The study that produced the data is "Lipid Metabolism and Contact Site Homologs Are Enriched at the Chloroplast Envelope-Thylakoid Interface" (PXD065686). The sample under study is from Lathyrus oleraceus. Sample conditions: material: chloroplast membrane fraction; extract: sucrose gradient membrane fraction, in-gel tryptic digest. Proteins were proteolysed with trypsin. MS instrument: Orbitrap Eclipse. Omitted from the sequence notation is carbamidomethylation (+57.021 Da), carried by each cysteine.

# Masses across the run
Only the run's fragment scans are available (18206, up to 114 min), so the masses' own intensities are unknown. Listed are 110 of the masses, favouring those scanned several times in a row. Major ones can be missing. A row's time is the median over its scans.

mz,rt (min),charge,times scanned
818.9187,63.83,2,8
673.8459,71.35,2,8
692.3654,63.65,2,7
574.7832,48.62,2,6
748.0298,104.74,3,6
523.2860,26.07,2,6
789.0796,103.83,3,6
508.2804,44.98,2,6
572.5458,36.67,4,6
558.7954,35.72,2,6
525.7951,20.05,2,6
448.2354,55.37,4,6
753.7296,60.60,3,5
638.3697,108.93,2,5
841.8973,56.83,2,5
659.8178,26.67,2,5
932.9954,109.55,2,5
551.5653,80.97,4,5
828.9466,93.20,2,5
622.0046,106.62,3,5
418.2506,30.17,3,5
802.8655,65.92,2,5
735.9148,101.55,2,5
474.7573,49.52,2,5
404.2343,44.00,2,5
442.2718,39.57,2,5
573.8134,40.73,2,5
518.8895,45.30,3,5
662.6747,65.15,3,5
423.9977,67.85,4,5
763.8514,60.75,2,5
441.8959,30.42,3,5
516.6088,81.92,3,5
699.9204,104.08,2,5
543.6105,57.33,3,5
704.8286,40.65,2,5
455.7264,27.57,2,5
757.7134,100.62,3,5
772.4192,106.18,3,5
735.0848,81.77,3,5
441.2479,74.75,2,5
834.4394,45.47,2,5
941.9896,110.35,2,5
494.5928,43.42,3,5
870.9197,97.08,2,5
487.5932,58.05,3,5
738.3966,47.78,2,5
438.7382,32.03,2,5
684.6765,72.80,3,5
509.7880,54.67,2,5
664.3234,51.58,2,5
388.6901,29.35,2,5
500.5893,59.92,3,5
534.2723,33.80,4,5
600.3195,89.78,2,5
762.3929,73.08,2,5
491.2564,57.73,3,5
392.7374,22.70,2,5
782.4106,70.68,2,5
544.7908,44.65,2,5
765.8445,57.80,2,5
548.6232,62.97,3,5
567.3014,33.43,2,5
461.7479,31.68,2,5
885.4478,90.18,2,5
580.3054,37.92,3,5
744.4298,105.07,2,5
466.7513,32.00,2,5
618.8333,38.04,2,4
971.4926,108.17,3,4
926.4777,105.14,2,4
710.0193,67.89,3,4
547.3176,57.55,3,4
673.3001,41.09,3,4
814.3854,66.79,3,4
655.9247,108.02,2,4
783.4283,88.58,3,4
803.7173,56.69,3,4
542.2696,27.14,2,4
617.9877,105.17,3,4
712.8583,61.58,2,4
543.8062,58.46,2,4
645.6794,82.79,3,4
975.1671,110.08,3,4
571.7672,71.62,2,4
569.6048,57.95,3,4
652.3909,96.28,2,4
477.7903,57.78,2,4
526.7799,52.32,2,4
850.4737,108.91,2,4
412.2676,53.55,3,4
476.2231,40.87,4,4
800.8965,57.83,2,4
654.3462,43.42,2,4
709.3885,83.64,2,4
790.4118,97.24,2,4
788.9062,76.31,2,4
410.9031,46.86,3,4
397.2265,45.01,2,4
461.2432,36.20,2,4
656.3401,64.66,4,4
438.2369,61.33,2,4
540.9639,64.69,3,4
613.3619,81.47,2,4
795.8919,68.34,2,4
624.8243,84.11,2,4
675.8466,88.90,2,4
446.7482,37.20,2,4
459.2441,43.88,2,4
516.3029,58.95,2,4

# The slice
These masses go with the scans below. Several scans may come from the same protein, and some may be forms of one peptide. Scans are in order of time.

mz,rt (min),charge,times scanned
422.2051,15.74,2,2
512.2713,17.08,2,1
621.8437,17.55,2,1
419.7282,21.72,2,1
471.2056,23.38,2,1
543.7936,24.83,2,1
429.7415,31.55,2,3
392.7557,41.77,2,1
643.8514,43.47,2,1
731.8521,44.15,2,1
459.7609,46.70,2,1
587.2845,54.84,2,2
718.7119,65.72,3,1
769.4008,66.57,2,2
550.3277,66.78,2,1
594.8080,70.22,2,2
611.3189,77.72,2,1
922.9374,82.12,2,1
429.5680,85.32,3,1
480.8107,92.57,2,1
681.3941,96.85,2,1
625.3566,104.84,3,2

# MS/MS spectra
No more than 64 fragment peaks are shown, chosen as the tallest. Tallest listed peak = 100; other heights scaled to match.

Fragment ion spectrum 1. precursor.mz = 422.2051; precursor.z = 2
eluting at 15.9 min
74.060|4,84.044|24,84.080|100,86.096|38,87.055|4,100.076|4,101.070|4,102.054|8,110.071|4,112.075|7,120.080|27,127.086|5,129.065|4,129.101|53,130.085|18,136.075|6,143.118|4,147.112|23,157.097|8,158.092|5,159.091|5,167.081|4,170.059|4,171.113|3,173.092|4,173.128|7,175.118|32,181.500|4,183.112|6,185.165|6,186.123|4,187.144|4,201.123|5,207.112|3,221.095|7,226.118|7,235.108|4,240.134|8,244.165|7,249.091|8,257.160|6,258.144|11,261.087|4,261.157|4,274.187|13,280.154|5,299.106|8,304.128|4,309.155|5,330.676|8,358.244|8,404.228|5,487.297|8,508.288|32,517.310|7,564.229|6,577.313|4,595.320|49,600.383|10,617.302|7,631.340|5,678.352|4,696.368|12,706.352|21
Leading candidate: M[Oxidation]TSSFVR
Estimated confidence: confident
Peak identities: immonium T 74.060; immonium F 120.080; y1-NH3 158.092; y1 175.118; a2 221.095; b2 249.091; y2-NH3 257.160; y2 274.187; y3-NH3 404.228; y4 508.288; y5-H2O 577.313; y5 595.320; y6-H2O 678.352; y6 696.368

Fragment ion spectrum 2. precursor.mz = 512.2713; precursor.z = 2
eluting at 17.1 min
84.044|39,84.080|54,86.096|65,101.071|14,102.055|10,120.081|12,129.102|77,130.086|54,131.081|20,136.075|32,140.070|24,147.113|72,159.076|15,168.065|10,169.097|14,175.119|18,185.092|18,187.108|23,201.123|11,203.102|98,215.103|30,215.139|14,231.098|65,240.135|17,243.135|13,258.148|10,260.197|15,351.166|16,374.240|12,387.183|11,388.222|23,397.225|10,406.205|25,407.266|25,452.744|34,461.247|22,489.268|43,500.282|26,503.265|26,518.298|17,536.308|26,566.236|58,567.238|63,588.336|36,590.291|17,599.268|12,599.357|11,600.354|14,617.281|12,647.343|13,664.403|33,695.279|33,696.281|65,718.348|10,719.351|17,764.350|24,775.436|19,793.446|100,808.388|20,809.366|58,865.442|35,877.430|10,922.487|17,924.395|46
Leading candidate: TEEKEFLK
Estimated confidence: confident
Peak identities: immonium E-H2O 84.044; immonium K-NH3 84.080; immonium L/I 86.096; immonium E 102.055; immonium F 120.081; y1-H2O 129.102; y1-NH3 130.086; y1 147.113; a2 203.102; b2 231.098; y2 260.197; y6-H2O 2+ 388.222; y6 2+ 397.225; y3 407.266; y7-H2O 2+ 452.744; parent-H2O 2+ 503.265; y4-H2O 518.298; y4 536.308; b5-H2O 599.268; b5 617.281; y5 664.403; b6 764.350; y6-H2O 775.436; y6 793.446; b7 877.430; y7 922.487
Another precursor seems to contribute: TRLEVSQQEANTR, charge 3, m/z 511.27; its peaks: y1 175.119; y4 461.247; b4 500.282; y5 590.291; y6 718.348

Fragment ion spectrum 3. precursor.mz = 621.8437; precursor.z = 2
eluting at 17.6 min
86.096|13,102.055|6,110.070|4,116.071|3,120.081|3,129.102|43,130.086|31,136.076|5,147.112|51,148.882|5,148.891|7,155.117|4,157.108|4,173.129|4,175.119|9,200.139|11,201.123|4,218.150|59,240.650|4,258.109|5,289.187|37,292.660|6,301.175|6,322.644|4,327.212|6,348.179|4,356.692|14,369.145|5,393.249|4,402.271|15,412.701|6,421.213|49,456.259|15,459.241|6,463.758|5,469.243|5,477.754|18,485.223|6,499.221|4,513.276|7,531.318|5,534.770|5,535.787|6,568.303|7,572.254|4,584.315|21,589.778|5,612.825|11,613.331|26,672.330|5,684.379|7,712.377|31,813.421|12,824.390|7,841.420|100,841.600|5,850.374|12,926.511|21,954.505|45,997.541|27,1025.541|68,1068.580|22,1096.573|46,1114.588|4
Leading candidate: RGLEQQELAAK
Estimated confidence: confident
Peak identities: immonium L/I 86.096; immonium E 102.055; y1-H2O 129.102; y1-NH3 130.086; y1 147.112; y2-H2O 200.139; y2-NH3 201.123; y2 218.150; int EQ 258.109; y3 289.187; b5 2+ 292.660; b3 327.212; b6-NH3 2+ 348.179; b6 2+ 356.692; y4 402.271; b7-NH3 2+ 412.701; b7 2+ 421.213; b4 456.259; b8-NH3 2+ 469.243; b8 2+ 477.754; b9 2+ 513.276; y5 531.318; b5 584.315; parent-NH3 2+ 613.331; a6 684.379; b6 712.377; a7 813.421; b7-NH3 824.390; b7 841.420; a8 926.511; b8 954.505; a9 997.541; b9 1025.541; y10-H2O 1068.580; b10 1096.573

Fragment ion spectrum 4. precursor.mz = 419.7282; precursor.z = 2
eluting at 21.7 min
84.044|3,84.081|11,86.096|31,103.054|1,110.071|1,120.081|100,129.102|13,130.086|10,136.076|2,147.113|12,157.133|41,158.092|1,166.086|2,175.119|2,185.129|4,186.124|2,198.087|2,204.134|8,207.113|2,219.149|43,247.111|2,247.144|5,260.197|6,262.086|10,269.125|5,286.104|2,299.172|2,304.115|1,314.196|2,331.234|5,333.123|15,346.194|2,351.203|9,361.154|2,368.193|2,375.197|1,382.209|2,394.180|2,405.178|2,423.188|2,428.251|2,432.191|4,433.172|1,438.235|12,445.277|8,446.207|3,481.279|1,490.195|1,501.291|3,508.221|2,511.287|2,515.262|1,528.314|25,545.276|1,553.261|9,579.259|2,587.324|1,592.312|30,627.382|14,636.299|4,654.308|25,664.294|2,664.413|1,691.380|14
Leading candidate: FVM[Oxidation]NALK
Estimated confidence: confident
Peak identities: immonium K-NH3 84.081; immonium L/I 86.096; immonium F 120.081; y1-H2O 129.102; y1-NH3 130.086; y1 147.113; a2 219.149; int VM[Oxidation] 247.111; b2 247.144; y2 260.197; int M[Oxidation]N 262.086; int NAL 299.172; y6-CH4SO 2+ 314.196; y3 331.234; int M[Oxidation]NA 333.123; y6 2+ 346.194; int VM[Oxidation]N 361.154; b3 394.180; y4-NH3 428.251; int VM[Oxidation]NA 432.191; y4 445.277; int M[Oxidation]NAL 446.207; b4 508.221; b5-CH4SO 515.262; y5-CH4SO 528.314; b5 579.259; y5 592.312; y6-CH4SO 627.382; y6 691.380
Another precursor seems to contribute: AITDSFGK, charge 2, m/z 419.72; its peaks: b2 185.129; y2 204.134; y3 351.203; y4 438.235; y5 553.261; y6 654.308

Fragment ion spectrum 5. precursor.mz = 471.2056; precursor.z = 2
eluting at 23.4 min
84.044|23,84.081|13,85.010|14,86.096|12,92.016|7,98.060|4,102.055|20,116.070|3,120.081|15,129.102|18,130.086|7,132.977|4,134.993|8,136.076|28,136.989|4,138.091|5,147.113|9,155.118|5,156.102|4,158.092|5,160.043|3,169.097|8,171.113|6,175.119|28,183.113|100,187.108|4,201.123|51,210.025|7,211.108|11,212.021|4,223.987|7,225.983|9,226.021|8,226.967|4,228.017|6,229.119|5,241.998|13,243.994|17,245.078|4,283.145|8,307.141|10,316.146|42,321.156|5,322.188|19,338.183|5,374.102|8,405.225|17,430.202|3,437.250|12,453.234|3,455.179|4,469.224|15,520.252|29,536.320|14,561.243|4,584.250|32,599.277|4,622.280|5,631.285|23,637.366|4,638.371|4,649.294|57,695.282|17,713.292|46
Leading candidate: EVEDM[Oxidation]FR
Estimated confidence: confident
Peak identities: immonium E-H2O 84.044; a1 102.055; immonium F 120.081; y1-NH3 158.092; y1 175.119; a2 201.123; b2-H2O 211.108; b2 229.119; y2 322.188; y3-CH4SO 405.225; b4-H2O 455.179; y3 469.224; y4-CH4SO 520.252; y4 584.250; y5-CH4SO 649.294; y5-H2O 695.282; y5 713.292

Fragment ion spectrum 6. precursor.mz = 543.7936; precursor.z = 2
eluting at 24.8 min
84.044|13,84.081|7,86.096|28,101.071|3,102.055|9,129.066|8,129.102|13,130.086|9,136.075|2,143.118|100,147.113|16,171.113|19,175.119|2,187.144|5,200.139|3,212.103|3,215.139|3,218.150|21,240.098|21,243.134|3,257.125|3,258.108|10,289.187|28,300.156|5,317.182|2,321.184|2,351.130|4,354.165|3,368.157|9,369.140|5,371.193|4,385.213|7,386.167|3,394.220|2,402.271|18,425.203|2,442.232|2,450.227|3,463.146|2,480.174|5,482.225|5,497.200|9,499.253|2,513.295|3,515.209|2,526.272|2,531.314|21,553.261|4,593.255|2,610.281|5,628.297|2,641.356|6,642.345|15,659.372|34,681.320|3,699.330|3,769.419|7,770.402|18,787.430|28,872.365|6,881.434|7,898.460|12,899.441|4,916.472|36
Compared with scan 3, the neutral mass is about 156.10 Da lighter. Recurring here: scan 3's y1, y2, y3, y4 and y5. Moved by the same mass: that scan's b3 to 171.113 (b2 here), b4 to 300.156 (b3 here).
Leading candidate: GLEQQELAAK
Estimated confidence: confident
Peak identities: immonium E-H2O 84.044; immonium K-NH3 84.081; immonium L/I 86.096; immonium Q 101.071; immonium E 102.055; y1-H2O 129.102; y1-NH3 130.086; a2 143.118; y1 147.113; b2 171.113; y2-H2O 200.139; int LE-CO 215.139; y2 218.150; int EQ-H2O 240.098; int LE 243.134; int QQ 257.125; int EQ 258.108; y3 289.187; b3 300.156; y6-H2O 2+ 321.184; int EQQ-H2O 368.157; int LEQ 371.193; y7-H2O 2+ 385.213; int EQQ 386.167; y7 2+ 394.220; y4 402.271; int QELA 442.232; y8-NH3 2+ 450.227; int LEQQ 499.253; int EQQE 515.209; y5 531.314; y6-H2O 641.356; y6-NH3 642.345; y6 659.372; y7-H2O 769.419; y7-NH3 770.402; y7 787.430; y8-H2O 898.460; y8-NH3 899.441; y8 916.472

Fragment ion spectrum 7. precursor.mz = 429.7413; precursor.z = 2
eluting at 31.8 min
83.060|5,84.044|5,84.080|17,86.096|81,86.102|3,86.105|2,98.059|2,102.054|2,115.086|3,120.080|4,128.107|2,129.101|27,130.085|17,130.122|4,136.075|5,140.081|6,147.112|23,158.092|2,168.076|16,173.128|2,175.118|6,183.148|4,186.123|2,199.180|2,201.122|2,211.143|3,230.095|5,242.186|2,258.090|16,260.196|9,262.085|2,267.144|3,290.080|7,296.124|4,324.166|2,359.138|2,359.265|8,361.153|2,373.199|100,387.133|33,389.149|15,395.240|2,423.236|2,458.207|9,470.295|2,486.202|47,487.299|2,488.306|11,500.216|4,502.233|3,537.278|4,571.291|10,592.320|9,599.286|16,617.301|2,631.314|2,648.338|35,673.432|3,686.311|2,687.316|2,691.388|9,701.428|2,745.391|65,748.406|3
Leading candidate: IPCEVLK
Estimated confidence: confident
Peak identities: immonium E-H2O 84.044; immonium K-NH3 84.080; immonium L/I 86.096; immonium E 102.054; y1-H2O 129.101; y1-NH3 130.085; y1 147.112; a2 183.148; b2 211.143; int PC-CO 230.095; y2-H2O 242.186; int PC 258.090; y2 260.196; int CE-CO 262.085; int CE 290.080; y3 359.265; y6 2+ 373.199; int PCE 387.133; int CEV 389.149; y4-H2O 470.295; int PCEV 486.202; y4 488.306; b4 500.216; int CEVL 502.233; a5 571.291; b5 599.286; y5-NH3 631.314; y5 648.338; y6 745.391

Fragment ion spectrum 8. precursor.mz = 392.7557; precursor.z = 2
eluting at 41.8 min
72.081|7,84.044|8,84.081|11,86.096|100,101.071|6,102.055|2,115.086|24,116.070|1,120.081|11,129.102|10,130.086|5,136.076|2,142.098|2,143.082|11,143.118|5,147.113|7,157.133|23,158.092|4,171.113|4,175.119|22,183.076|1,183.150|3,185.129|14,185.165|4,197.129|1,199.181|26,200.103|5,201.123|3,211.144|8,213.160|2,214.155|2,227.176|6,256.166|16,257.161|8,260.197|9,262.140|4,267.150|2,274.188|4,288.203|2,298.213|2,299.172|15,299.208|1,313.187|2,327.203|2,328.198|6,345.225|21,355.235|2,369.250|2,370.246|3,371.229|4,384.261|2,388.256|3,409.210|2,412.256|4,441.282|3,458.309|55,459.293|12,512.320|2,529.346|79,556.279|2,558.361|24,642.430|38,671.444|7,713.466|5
Leading candidate: AALALAVR
Estimated confidence: confident
Peak identities: immonium V 72.081; immonium L/I 86.096; a2 115.086; b2 143.082; int AV-CO 143.118; int AL-CO 157.133; y1-NH3 158.092; int AV 171.113; y1 175.119; int AL 185.129; b3 256.166; y2-NH3 257.161; y2 274.188; int LAL 298.213; a4 299.208; b4 327.203; y3-NH3 328.198; y3 345.225; int ALAV 355.235; int ALAL 369.250; y4-NH3 441.282; y4 458.309; y5-NH3 512.320; y5 529.346; y6 642.430; y7 713.466

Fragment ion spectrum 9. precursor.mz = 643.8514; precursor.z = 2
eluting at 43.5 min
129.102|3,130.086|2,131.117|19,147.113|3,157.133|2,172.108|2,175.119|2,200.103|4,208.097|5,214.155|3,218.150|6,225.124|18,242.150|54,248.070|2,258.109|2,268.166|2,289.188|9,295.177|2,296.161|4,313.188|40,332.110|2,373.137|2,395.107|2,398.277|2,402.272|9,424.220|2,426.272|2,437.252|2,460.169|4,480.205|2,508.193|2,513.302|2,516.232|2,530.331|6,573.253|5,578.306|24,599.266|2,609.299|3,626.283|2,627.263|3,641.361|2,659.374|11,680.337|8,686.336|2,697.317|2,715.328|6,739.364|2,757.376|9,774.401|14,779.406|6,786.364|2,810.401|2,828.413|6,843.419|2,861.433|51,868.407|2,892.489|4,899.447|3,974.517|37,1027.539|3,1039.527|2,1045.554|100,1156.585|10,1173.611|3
Leading candidate: IQALSDEQLAAK
Estimated confidence: confident
Peak identities: y1-H2O 129.102; y1-NH3 130.086; y1 147.113; int QA-CO 172.108; int QA 200.103; a2 214.155; y2 218.150; b2-NH3 225.124; b2 242.150; int EQ 258.109; y3 289.188; b3-H2O 295.177; b3-NH3 296.161; b3 313.188; int SDE 332.110; int DEQ 373.137; a4 398.277; y4 402.272; b4 426.272; int SDEQ 460.169; b5 513.302; y5 530.331; y11-H2O 2+ 578.306; y6-H2O 641.361; y6 659.374; b7-H2O 739.364; b7 757.376; y7 774.401; y8-H2O 843.419; y8 861.433; b8-NH3 868.407; y9 974.517; y10-H2O 1027.539; y10 1045.554; y11-NH3 1156.585; y11 1173.611

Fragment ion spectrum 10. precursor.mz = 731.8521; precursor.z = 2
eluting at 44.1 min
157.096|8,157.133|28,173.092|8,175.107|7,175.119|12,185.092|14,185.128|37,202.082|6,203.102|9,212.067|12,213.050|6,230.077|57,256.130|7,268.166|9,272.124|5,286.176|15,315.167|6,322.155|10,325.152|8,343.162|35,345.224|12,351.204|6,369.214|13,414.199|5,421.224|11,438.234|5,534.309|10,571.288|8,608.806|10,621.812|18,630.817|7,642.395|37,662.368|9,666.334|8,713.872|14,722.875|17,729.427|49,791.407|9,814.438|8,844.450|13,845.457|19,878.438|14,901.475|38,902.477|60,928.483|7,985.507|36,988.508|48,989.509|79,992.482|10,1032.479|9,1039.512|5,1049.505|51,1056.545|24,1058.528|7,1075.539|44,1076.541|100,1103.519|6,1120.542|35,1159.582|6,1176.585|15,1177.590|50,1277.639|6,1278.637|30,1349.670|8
Leading candidate: DNLAGNSEQLVM[Oxidation]R
Estimated confidence: confident
Peak identities: y1 175.119; a2 202.082; b2-H2O 212.067; b2-NH3 213.050; b2 230.077; a3 315.167; y2 322.155; b3-H2O 325.152; b3 343.162; b4 414.199; y3 421.224; y4 534.309; y11-NH3 2+ 608.806; y5 662.368; y6 791.407; y7-CH4SO 814.438; y7 878.438; y8-CH4SO 928.483; y9-CH4SO 985.507; y8 992.482; y9-NH3 1032.479; y9 1049.505; y10-CH4SO 1056.545; y10-NH3 1103.519; y10 1120.542
Another precursor seems to contribute: IATTSSGDSPSLGIR, charge 2, m/z 731.38; its peaks: b2 185.128; b3 286.176; y3 345.224; y6 642.395; y7 729.427; y8 844.450; y9 901.475; y10 988.508; y11 1075.539; y12 1176.585; y13 1277.639

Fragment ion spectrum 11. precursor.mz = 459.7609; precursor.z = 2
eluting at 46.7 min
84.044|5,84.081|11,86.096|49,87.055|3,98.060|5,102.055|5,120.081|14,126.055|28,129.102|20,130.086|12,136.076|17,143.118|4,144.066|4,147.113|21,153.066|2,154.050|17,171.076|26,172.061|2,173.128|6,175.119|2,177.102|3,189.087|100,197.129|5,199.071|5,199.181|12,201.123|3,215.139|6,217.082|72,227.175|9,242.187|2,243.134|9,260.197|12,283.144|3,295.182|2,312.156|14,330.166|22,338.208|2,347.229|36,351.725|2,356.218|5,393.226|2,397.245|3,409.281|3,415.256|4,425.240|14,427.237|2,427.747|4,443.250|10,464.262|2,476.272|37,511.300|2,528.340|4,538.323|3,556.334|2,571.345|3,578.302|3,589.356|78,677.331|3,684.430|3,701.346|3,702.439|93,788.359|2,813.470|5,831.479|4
Leading candidate: SEILESLK
Estimated confidence: confident
Peak identities: immonium E-H2O 84.044; immonium K-NH3 84.081; immonium L/I 86.096; immonium E 102.055; y1-H2O 129.102; y1-NH3 130.086; y1 147.113; int SL-CO 173.128; a2 189.087; b2-H2O 199.071; int IL-CO 199.181; int SL 201.123; int EI-CO 215.139; b2 217.082; int IL 227.175; y2-H2O 242.187; int EI 243.134; y2 260.197; y5 2+ 295.182; b3-H2O 312.156; b3 330.166; int EIL-H2O 338.208; y3 347.229; y6 2+ 351.725; int EIL 356.218; a4 415.256; b4-H2O 425.240; b4 443.250; y4 476.272; y5-H2O 571.345; y5 589.356; y6-H2O 684.430; y6 702.439; y7-H2O 813.470; y7 831.479

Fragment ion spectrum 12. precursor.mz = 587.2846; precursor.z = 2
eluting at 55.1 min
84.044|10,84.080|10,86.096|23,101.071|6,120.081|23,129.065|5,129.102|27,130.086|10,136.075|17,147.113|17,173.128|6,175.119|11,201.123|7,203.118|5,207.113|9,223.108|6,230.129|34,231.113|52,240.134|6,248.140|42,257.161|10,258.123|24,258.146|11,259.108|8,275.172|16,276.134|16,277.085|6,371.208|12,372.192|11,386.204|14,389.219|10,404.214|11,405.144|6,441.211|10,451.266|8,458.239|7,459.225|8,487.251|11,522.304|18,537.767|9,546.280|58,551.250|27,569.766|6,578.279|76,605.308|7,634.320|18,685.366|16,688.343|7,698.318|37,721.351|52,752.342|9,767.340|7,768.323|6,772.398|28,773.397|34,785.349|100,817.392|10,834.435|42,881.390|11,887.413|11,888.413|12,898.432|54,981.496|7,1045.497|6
Leading candidate: QFLSFM[Oxidation]EQK
Estimated confidence: confident
Peak identities: immonium E-H2O 84.044; immonium K-NH3 84.080; immonium L/I 86.096; a1 101.071; immonium F 120.081; y1-H2O 129.102; y1-NH3 130.086; y1 147.113; int LS-CO 173.128; int LS 201.123; a2 248.140; y2-H2O 257.161; b2-H2O 258.123; y2-NH3 258.146; b2-NH3 259.108; y2 275.172; b2 276.134; int M[Oxidation]E 277.085; b3-H2O 371.208; b3-NH3 372.192; y3-H2O 386.204; b3 389.219; y3 404.214; int M[Oxidation]EQ 405.144; y7-NH3 2+ 441.211; b4-H2O 458.239; b4-NH3 459.225; y4-CH4SO 487.251; y4 551.250; parent-H2O 2+ 578.279; b5-H2O 605.308; y5-CH4SO 634.320; y5 698.318; y6-CH4SO 721.351; b6-H2O 752.342; y6-H2O 767.340; y6-NH3 768.323; y6 785.349; y7-CH4SO 834.435; b7-H2O 881.390; y7 898.432; y8 1045.497

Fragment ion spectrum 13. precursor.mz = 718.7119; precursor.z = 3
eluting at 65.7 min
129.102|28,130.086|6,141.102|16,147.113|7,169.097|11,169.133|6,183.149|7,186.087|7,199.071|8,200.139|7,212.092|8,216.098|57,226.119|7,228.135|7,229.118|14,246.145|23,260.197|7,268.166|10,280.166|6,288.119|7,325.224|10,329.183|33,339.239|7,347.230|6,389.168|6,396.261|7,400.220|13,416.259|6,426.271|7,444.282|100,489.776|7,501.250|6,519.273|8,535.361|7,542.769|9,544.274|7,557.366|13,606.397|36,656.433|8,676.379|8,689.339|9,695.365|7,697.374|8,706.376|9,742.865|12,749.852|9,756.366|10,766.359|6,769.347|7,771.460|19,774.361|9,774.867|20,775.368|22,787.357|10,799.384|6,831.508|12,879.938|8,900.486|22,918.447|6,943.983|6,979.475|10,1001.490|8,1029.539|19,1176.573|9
Leading candidate: APVKPLPQM[Oxidation]M[Oxidation]EEDVIPSLK
Estimated confidence: confident
Peak identities: y1-H2O 129.102; y1-NH3 130.086; a2 141.102; y1 147.113; b2 169.097; int PQ 226.119; y2 260.197; b3 268.166; int PVK 325.224; int KPL 339.239; y3 347.230; b4 396.261; b8 2+ 416.259; y4-H2O 426.271; y4 444.282; b9 2+ 489.776; int PVKPL 535.361; y5 557.366; b6 606.397; y6 656.433; parent-CH4SO 3+ 697.374; y13-CH4SO 2+ 742.865; b13 2+ 749.852; y13-NH3 2+ 766.359; y7 771.460; y13 2+ 774.867; y13 2+ isotope 775.368; b14 2+ 799.384; b8 831.508; y15 2+ 879.938; y16 2+ 943.983; y9 1029.539; y10 1176.573
Another precursor seems to contribute: TNIAGSSSSITTANL, charge 2, m/z 718.87; its peaks: b2 216.098; y2 246.145; b3 329.183; b4 400.220; b6 544.274; b10 918.447

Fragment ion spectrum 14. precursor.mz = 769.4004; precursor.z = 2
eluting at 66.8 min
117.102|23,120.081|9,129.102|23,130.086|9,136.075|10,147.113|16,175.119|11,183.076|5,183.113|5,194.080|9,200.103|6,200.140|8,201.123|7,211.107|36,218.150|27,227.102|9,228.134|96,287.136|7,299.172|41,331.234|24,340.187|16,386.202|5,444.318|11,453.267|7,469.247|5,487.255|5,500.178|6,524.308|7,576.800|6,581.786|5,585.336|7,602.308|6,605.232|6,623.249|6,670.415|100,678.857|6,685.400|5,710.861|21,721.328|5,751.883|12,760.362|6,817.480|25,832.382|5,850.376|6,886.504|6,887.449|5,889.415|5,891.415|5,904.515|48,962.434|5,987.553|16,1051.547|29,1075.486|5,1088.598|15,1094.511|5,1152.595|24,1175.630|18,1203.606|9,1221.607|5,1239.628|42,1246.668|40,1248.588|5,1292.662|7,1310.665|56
Leading candidate: VQASTM[Oxidation]SFPEIIAK
Estimated confidence: confident
Peak identities: immonium F 120.081; y1-H2O 129.102; y1-NH3 130.086; y1 147.113; int QA 200.103; a2 200.140; y2-NH3 201.123; b2-NH3 211.107; y2 218.150; int PE 227.102; b2 228.134; int QAS 287.136; b3 299.172; y3 331.234; int PEI 340.187; b4 386.202; y4 444.318; int PEII 453.267; b5 487.255; int PEIIA 524.308; y10 2+ 576.800; y6 670.415; y13-H2O 2+ 710.861; y7 817.480; b8-H2O 850.376; y8-H2O 886.504; y8 904.515; y9-CH4SO 987.553; y9 1051.547; y10-CH4SO 1088.598; y10 1152.595; y11-CH4SO 1175.630; y11-H2O 1221.607; y11 1239.628; y12-CH4SO 1246.668; y12-H2O 1292.662; y12 1310.665

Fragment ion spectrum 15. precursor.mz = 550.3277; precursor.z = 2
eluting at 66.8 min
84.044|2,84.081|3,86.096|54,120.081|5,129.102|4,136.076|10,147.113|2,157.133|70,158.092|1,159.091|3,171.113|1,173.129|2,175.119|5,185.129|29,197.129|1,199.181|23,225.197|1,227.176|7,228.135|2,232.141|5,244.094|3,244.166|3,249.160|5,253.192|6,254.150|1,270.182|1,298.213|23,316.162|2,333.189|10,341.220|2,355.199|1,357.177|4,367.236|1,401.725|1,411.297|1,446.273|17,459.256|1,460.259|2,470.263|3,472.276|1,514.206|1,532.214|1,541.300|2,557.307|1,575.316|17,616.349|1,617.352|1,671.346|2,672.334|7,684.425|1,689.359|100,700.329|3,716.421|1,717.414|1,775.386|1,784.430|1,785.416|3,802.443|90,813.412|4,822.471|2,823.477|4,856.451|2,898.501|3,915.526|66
Leading candidate: AIIINELTGR
Estimated confidence: confident
Peak identities: immonium E-H2O 84.044; immonium L/I 86.096; a2 157.133; y1-NH3 158.092; y1 175.119; b2 185.129; int II-CO 199.181; int II 227.176; int IN 228.135; y2 232.141; int NE 244.094; b3 298.213; y3-NH3 316.162; y3 333.189; int IIN 341.220; int INE 357.177; y7 2+ 401.725; b4 411.297; y4 446.273; int IINE 470.263; y5-H2O 557.307; y5 575.316; y6-H2O 671.346; y6-NH3 672.334; y6 689.359; y7-H2O 784.430; y7-NH3 785.416; y7 802.443; y8-NH3 898.501; y8 915.526

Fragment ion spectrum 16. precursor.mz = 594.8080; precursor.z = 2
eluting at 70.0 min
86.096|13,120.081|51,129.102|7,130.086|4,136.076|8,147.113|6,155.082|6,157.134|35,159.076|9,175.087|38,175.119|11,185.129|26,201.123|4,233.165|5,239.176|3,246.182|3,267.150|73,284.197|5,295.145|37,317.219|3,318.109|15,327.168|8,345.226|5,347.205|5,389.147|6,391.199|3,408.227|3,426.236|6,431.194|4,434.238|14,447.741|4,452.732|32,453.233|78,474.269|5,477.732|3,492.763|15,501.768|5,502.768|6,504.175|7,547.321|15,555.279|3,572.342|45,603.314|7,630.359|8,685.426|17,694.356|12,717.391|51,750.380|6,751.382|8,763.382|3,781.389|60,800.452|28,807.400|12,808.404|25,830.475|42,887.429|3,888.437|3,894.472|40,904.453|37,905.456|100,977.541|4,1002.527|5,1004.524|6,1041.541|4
Leading candidate: FFISM[Oxidation]LSATR
Estimated confidence: confident
Peak identities: immonium L/I 86.096; immonium F 120.081; y1 175.119; a2 267.150; b2 295.145; y3 347.205; y7 2+ 391.199; b3 408.227; y4 434.238; y8 2+ 447.741; y5 547.321; y6-CH4SO 630.359; y6 694.356; y7-CH4SO 717.391; y7-H2O 763.382; y7 781.389; y8-CH4SO 830.475; y8 894.472; y9-CH4SO 977.541; y9 1041.541
Another precursor seems to contribute: ALVPGFEEGIR, charge 2, m/z 594.32; its peaks: b2 185.129; b3 284.197; y3 345.226; y4 474.269; y5 603.314; y6 750.380; y7 807.400; y8 904.453

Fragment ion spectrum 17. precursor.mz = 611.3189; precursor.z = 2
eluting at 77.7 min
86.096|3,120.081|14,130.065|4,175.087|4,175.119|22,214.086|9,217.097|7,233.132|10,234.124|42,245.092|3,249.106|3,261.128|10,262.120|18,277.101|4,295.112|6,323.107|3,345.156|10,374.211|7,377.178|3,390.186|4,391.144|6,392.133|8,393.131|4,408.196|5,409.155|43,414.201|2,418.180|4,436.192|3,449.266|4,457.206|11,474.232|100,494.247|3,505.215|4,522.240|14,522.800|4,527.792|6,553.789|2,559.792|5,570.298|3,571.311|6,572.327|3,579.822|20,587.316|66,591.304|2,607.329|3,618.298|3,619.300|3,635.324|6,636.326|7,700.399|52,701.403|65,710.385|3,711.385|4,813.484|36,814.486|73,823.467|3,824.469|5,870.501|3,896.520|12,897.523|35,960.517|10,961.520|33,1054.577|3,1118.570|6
Leading candidate: NFM[Oxidation]LLLPSDR
Estimated confidence: confident
Peak identities: immonium L/I 86.096; immonium F 120.081; y1 175.119; int M[Oxidation]L-CO 233.132; a2 234.124; b2-NH3 245.092; int M[Oxidation]L 261.128; b2 262.120; int FM[Oxidation] 295.112; b3-CH4SO 345.156; int M[Oxidation]LL 374.211; y3 377.178; b3-H2O 391.144; b3-NH3 392.133; int FM[Oxidation]L 408.196; b3 409.155; y4-NH3 457.206; y4 474.232; a4 494.247; b4-NH3 505.215; b4 522.240; y5 587.316; a5 607.329; b5-NH3 618.298; b5 635.324; y6 700.399; y7 813.484; y8-CH4SO 896.520; y8 960.517

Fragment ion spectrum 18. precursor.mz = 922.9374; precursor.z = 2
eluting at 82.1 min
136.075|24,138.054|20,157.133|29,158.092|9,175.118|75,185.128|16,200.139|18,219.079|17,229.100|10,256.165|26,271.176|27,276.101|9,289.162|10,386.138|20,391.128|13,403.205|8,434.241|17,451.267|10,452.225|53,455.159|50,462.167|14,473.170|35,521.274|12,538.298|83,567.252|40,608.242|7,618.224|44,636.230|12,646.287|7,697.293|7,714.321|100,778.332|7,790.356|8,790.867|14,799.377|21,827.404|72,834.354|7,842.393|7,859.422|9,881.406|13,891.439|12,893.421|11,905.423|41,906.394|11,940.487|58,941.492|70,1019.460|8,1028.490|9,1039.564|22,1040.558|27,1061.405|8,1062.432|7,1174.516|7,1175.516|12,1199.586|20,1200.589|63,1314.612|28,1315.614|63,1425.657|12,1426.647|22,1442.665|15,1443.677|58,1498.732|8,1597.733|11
Leading candidate: AIAM[Oxidation]QDCVLIFDYNR
Estimated confidence: confident
Peak identities: immonium Y 136.075; a2 157.133; y1-NH3 158.092; y1 175.118; b2 185.128; b3 256.165; y2 289.162; int M[Oxidation]QD 391.128; b4 403.205; y3 452.225; int AM[Oxidation]QD 462.167; y4 567.252; b6 646.287; y5-NH3 697.293; y5 714.321; y6 827.404; y7 940.487; y8 1039.564; y9 1199.586; y10 1314.612; y11-NH3 1425.657; y11 1442.665

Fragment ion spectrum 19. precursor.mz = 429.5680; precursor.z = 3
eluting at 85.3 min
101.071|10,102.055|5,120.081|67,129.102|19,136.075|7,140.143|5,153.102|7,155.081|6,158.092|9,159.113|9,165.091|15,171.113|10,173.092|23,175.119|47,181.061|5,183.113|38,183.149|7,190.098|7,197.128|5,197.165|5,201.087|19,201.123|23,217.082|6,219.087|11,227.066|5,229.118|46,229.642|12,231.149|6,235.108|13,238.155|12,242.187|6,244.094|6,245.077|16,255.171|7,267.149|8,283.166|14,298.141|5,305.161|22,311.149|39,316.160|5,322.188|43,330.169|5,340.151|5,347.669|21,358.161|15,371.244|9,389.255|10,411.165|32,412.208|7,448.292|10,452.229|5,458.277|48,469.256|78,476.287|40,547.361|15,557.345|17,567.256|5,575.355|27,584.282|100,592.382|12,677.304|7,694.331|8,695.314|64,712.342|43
Leading candidate: KLFSVQDFFR
Estimated confidence: confident
Peak identities: immonium Q 101.071; immonium F 120.081; y1-NH3 158.092; y1 175.119; b4-H2O 2+ 229.642; int FS 235.108; b2 242.187; int QD 244.094; y2-NH3 305.161; y2 322.188; y5-H2O 2+ 347.669; b3-H2O 371.244; b3 389.255; a4 448.292; y3-NH3 452.229; b4-H2O 458.277; y3 469.256; b4 476.287; a5 547.361; b5-H2O 557.345; y4-NH3 567.256; b5 575.355; y4 584.282; y5-H2O 694.331; y5-NH3 695.314; y5 712.342

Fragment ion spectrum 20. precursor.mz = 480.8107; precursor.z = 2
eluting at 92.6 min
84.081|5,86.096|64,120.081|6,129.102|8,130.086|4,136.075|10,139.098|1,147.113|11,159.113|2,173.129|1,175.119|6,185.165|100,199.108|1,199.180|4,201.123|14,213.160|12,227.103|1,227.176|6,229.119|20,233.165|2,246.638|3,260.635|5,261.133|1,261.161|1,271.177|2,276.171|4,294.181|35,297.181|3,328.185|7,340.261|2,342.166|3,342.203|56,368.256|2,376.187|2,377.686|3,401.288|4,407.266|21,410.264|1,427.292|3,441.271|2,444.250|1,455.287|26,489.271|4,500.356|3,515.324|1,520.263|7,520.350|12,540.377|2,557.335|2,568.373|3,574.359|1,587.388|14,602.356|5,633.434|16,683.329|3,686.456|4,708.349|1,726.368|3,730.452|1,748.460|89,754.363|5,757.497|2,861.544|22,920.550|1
Leading candidate: VIDLLLFK
Estimated confidence: confident
Peak identities: immonium K-NH3 84.081; immonium L/I 86.096; immonium F 120.081; y1-H2O 129.102; y1-NH3 130.086; y1 147.113; a2 185.165; int LL-CO 199.180; int ID-CO 201.123; b2 213.160; int LL 227.176; int ID 229.119; int LF-CO 233.165; int LF 261.161; y2-H2O 276.171; y2 294.181; b3 328.185; int LLL 340.261; int IDL 342.203; y3 407.266; b4 441.271; int IDLL 455.287; y4 520.350; y5 633.434; y6-H2O 730.452; y6 748.460; y7 861.544

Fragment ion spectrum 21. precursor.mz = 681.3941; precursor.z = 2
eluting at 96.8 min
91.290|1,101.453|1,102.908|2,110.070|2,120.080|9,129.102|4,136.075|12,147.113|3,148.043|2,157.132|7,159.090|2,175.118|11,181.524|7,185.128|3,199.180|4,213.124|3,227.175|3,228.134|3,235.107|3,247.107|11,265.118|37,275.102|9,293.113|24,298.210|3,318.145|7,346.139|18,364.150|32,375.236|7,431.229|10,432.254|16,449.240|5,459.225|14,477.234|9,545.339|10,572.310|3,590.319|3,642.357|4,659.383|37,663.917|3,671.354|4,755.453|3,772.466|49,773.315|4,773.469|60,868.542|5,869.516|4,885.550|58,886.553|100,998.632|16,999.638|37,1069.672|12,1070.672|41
Leading candidate: EYAILLNLGSLR
Estimated confidence: confident
Peak identities: immonium Y 136.075; int AI-CO 157.132; y1 175.118; int AI 185.128; int IL-CO 199.180; int IL 227.175; int LN 228.134; int YA 235.107; a2 265.118; b2-H2O 275.102; b2 293.113; int AIL 298.210; b3-H2O 346.139; b3 364.150; y3 375.236; y4 432.254; a4 449.240; b4-H2O 459.225; b4 477.234; y5 545.339; b5-H2O 572.310; b5 590.319; y6-NH3 642.357; y6 659.383; y7 772.466; y8 885.550; y9 998.632; y10 1069.672

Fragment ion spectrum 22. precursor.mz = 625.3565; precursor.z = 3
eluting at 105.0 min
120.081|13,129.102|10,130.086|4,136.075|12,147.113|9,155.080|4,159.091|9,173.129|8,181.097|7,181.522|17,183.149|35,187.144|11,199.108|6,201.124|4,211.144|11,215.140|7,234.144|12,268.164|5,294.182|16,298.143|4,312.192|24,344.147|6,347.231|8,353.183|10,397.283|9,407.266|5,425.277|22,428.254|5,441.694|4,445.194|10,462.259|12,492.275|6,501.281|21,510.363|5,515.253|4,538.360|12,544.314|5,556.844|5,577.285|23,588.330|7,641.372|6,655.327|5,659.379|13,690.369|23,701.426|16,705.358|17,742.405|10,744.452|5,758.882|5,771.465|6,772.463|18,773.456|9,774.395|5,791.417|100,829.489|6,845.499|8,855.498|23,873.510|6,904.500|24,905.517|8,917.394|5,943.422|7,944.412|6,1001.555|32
Leading candidate: LPTIIYATPITLDDLSK
Estimated confidence: confident
Peak identities: y1-H2O 129.102; y1-NH3 130.086; immonium Y 136.075; y1 147.113; int LS-CO 173.129; int PT-H2O 181.097; a2 183.149; int TI-CO 187.144; int PT 199.108; int LS 201.124; b2 211.144; int TI 215.140; y2 234.144; b3-H2O 294.182; b3 312.192; int LDD 344.147; y3 347.231; a4 397.283; b4-H2O 407.266; b4 425.277; int TLDD 445.194; y4 462.259; y9-H2O 2+ 492.275; y9 2+ 501.281; a5 510.363; b5 538.360; y5 577.285; int PITLDD 655.327; int PTIIYA 659.379; y6 690.369; b6 701.426; b7 772.463; y7-NH3 774.395; y7 791.417; b8-H2O 855.498; b8 873.510; y8 904.500; y9 1001.555

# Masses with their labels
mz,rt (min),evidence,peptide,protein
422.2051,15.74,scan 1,M[Oxidation]TSSFVR,NADP-dependent oxidoreductase domain-containing protein (A0A9D4X0A7)
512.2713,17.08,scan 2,TEEKEFLK,Protein translocase subunit SecA (A0A9D5AFF7)
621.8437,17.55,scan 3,RGLEQQELAAK,NADH dehydrogenase [ubiquinone] 1 alpha subcomplex subunit 6 (A0A9D4XIP4)
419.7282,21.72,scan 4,FVM[Oxidation]NALK,Protein translocase subunit SecA (A0A9D5AFF7)
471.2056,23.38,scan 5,EVEDM[Oxidation]FR,Protein translocase subunit SecA (A0A9D5AFF7)
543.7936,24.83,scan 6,GLEQQELAAK,NADH dehydrogenase [ubiquinone] 1 alpha subcomplex subunit 6 (A0A9D4XIP4)
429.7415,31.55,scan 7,IPCEVLK,EF-hand domain-containing protein (A0A9D4WFK9)
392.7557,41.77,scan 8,AALALAVR,Zinc protease PQQL-like (A0A9D4VG01)
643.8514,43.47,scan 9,IQALSDEQLAAK,Protein translocase subunit SecA (A0A9D5AFF7)
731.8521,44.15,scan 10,DNLAGNSEQLVM[Oxidation]R,Protein translocase subunit SecA (A0A9D5AFF7)
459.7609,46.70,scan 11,SEILESLK,EF-hand domain-containing protein (A0A9D4WFK9)
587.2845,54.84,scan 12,QFLSFM[Oxidation]EQK,EF-hand domain-containing protein (A0A9D4WFK9)
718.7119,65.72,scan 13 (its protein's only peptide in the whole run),APVKPLPQM[Oxidation]M[Oxidation]EEDVIPSLK,Uncharacterized protein (A0A9D4XNQ1) (rests on one peptide)
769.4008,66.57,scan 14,VQASTM[Oxidation]SFPEIIAK,EF-hand domain-containing protein (A0A9D4WFK9)
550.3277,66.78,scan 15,AIIINELTGR,Protein translocase subunit SecA (A0A9D5AFF7)
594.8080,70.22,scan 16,FFISM[Oxidation]LSATR,Protein translocase subunit SecA (A0A9D5AFF7)
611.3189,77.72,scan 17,NFM[Oxidation]LLLPSDR,EF-hand domain-containing protein (A0A9D4WFK9)
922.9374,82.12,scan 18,AIAM[Oxidation]QDCVLIFDYNR,Magnesium transporter (A0A9D4X523)
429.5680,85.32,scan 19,KLFSVQDFFR,EF-hand domain-containing protein (A0A9D4WFK9)
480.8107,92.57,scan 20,VIDLLLFK,NADH dehydrogenase [ubiquinone] 1 alpha subcomplex subunit 6 (A0A9D4XIP4)
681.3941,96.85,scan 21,EYAILLNLGSLR,Magnesium transporter (A0A9D4X523)
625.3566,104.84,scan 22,LPTIIYATPITLDDLSK,"Variant 2, ABC transporter G member 7 (A0A9D5AB04)"

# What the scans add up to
- Scans 2, 4, 5, 9, 10, 15 and 16: 7 peptides of Protein translocase subunit SecA (KIW84_052581, A0A9D5AFF7). These scans cover residues 142-153, 296-308, 400-406, 424-433, 487-494, 532-538 and 1068-1077 of its 1099 residues.
- Scans 3, 6 and 20: 3 peptides of NADH dehydrogenase [ubiquinone] 1 alpha subcomplex subunit 6 (KIW84_044824, A0A9D4XIP4). These scans cover residues 72-79 and 106-116 of its 133 residues.
- Scans 7, 11, 12, 14, 17 and 19: 6 peptides of EF-hand domain-containing protein (KIW84_065015, A0A9D4WFK9). These scans cover residues 347-356, 416-424, 446-453, 486-495, 552-565 and 632-638 of its 799 residues.
- Scans 18 and 21: 2 peptides of Magnesium transporter (KIW84_057140, A0A9D4X523). These scans cover residues 176-202 of its 453 residues.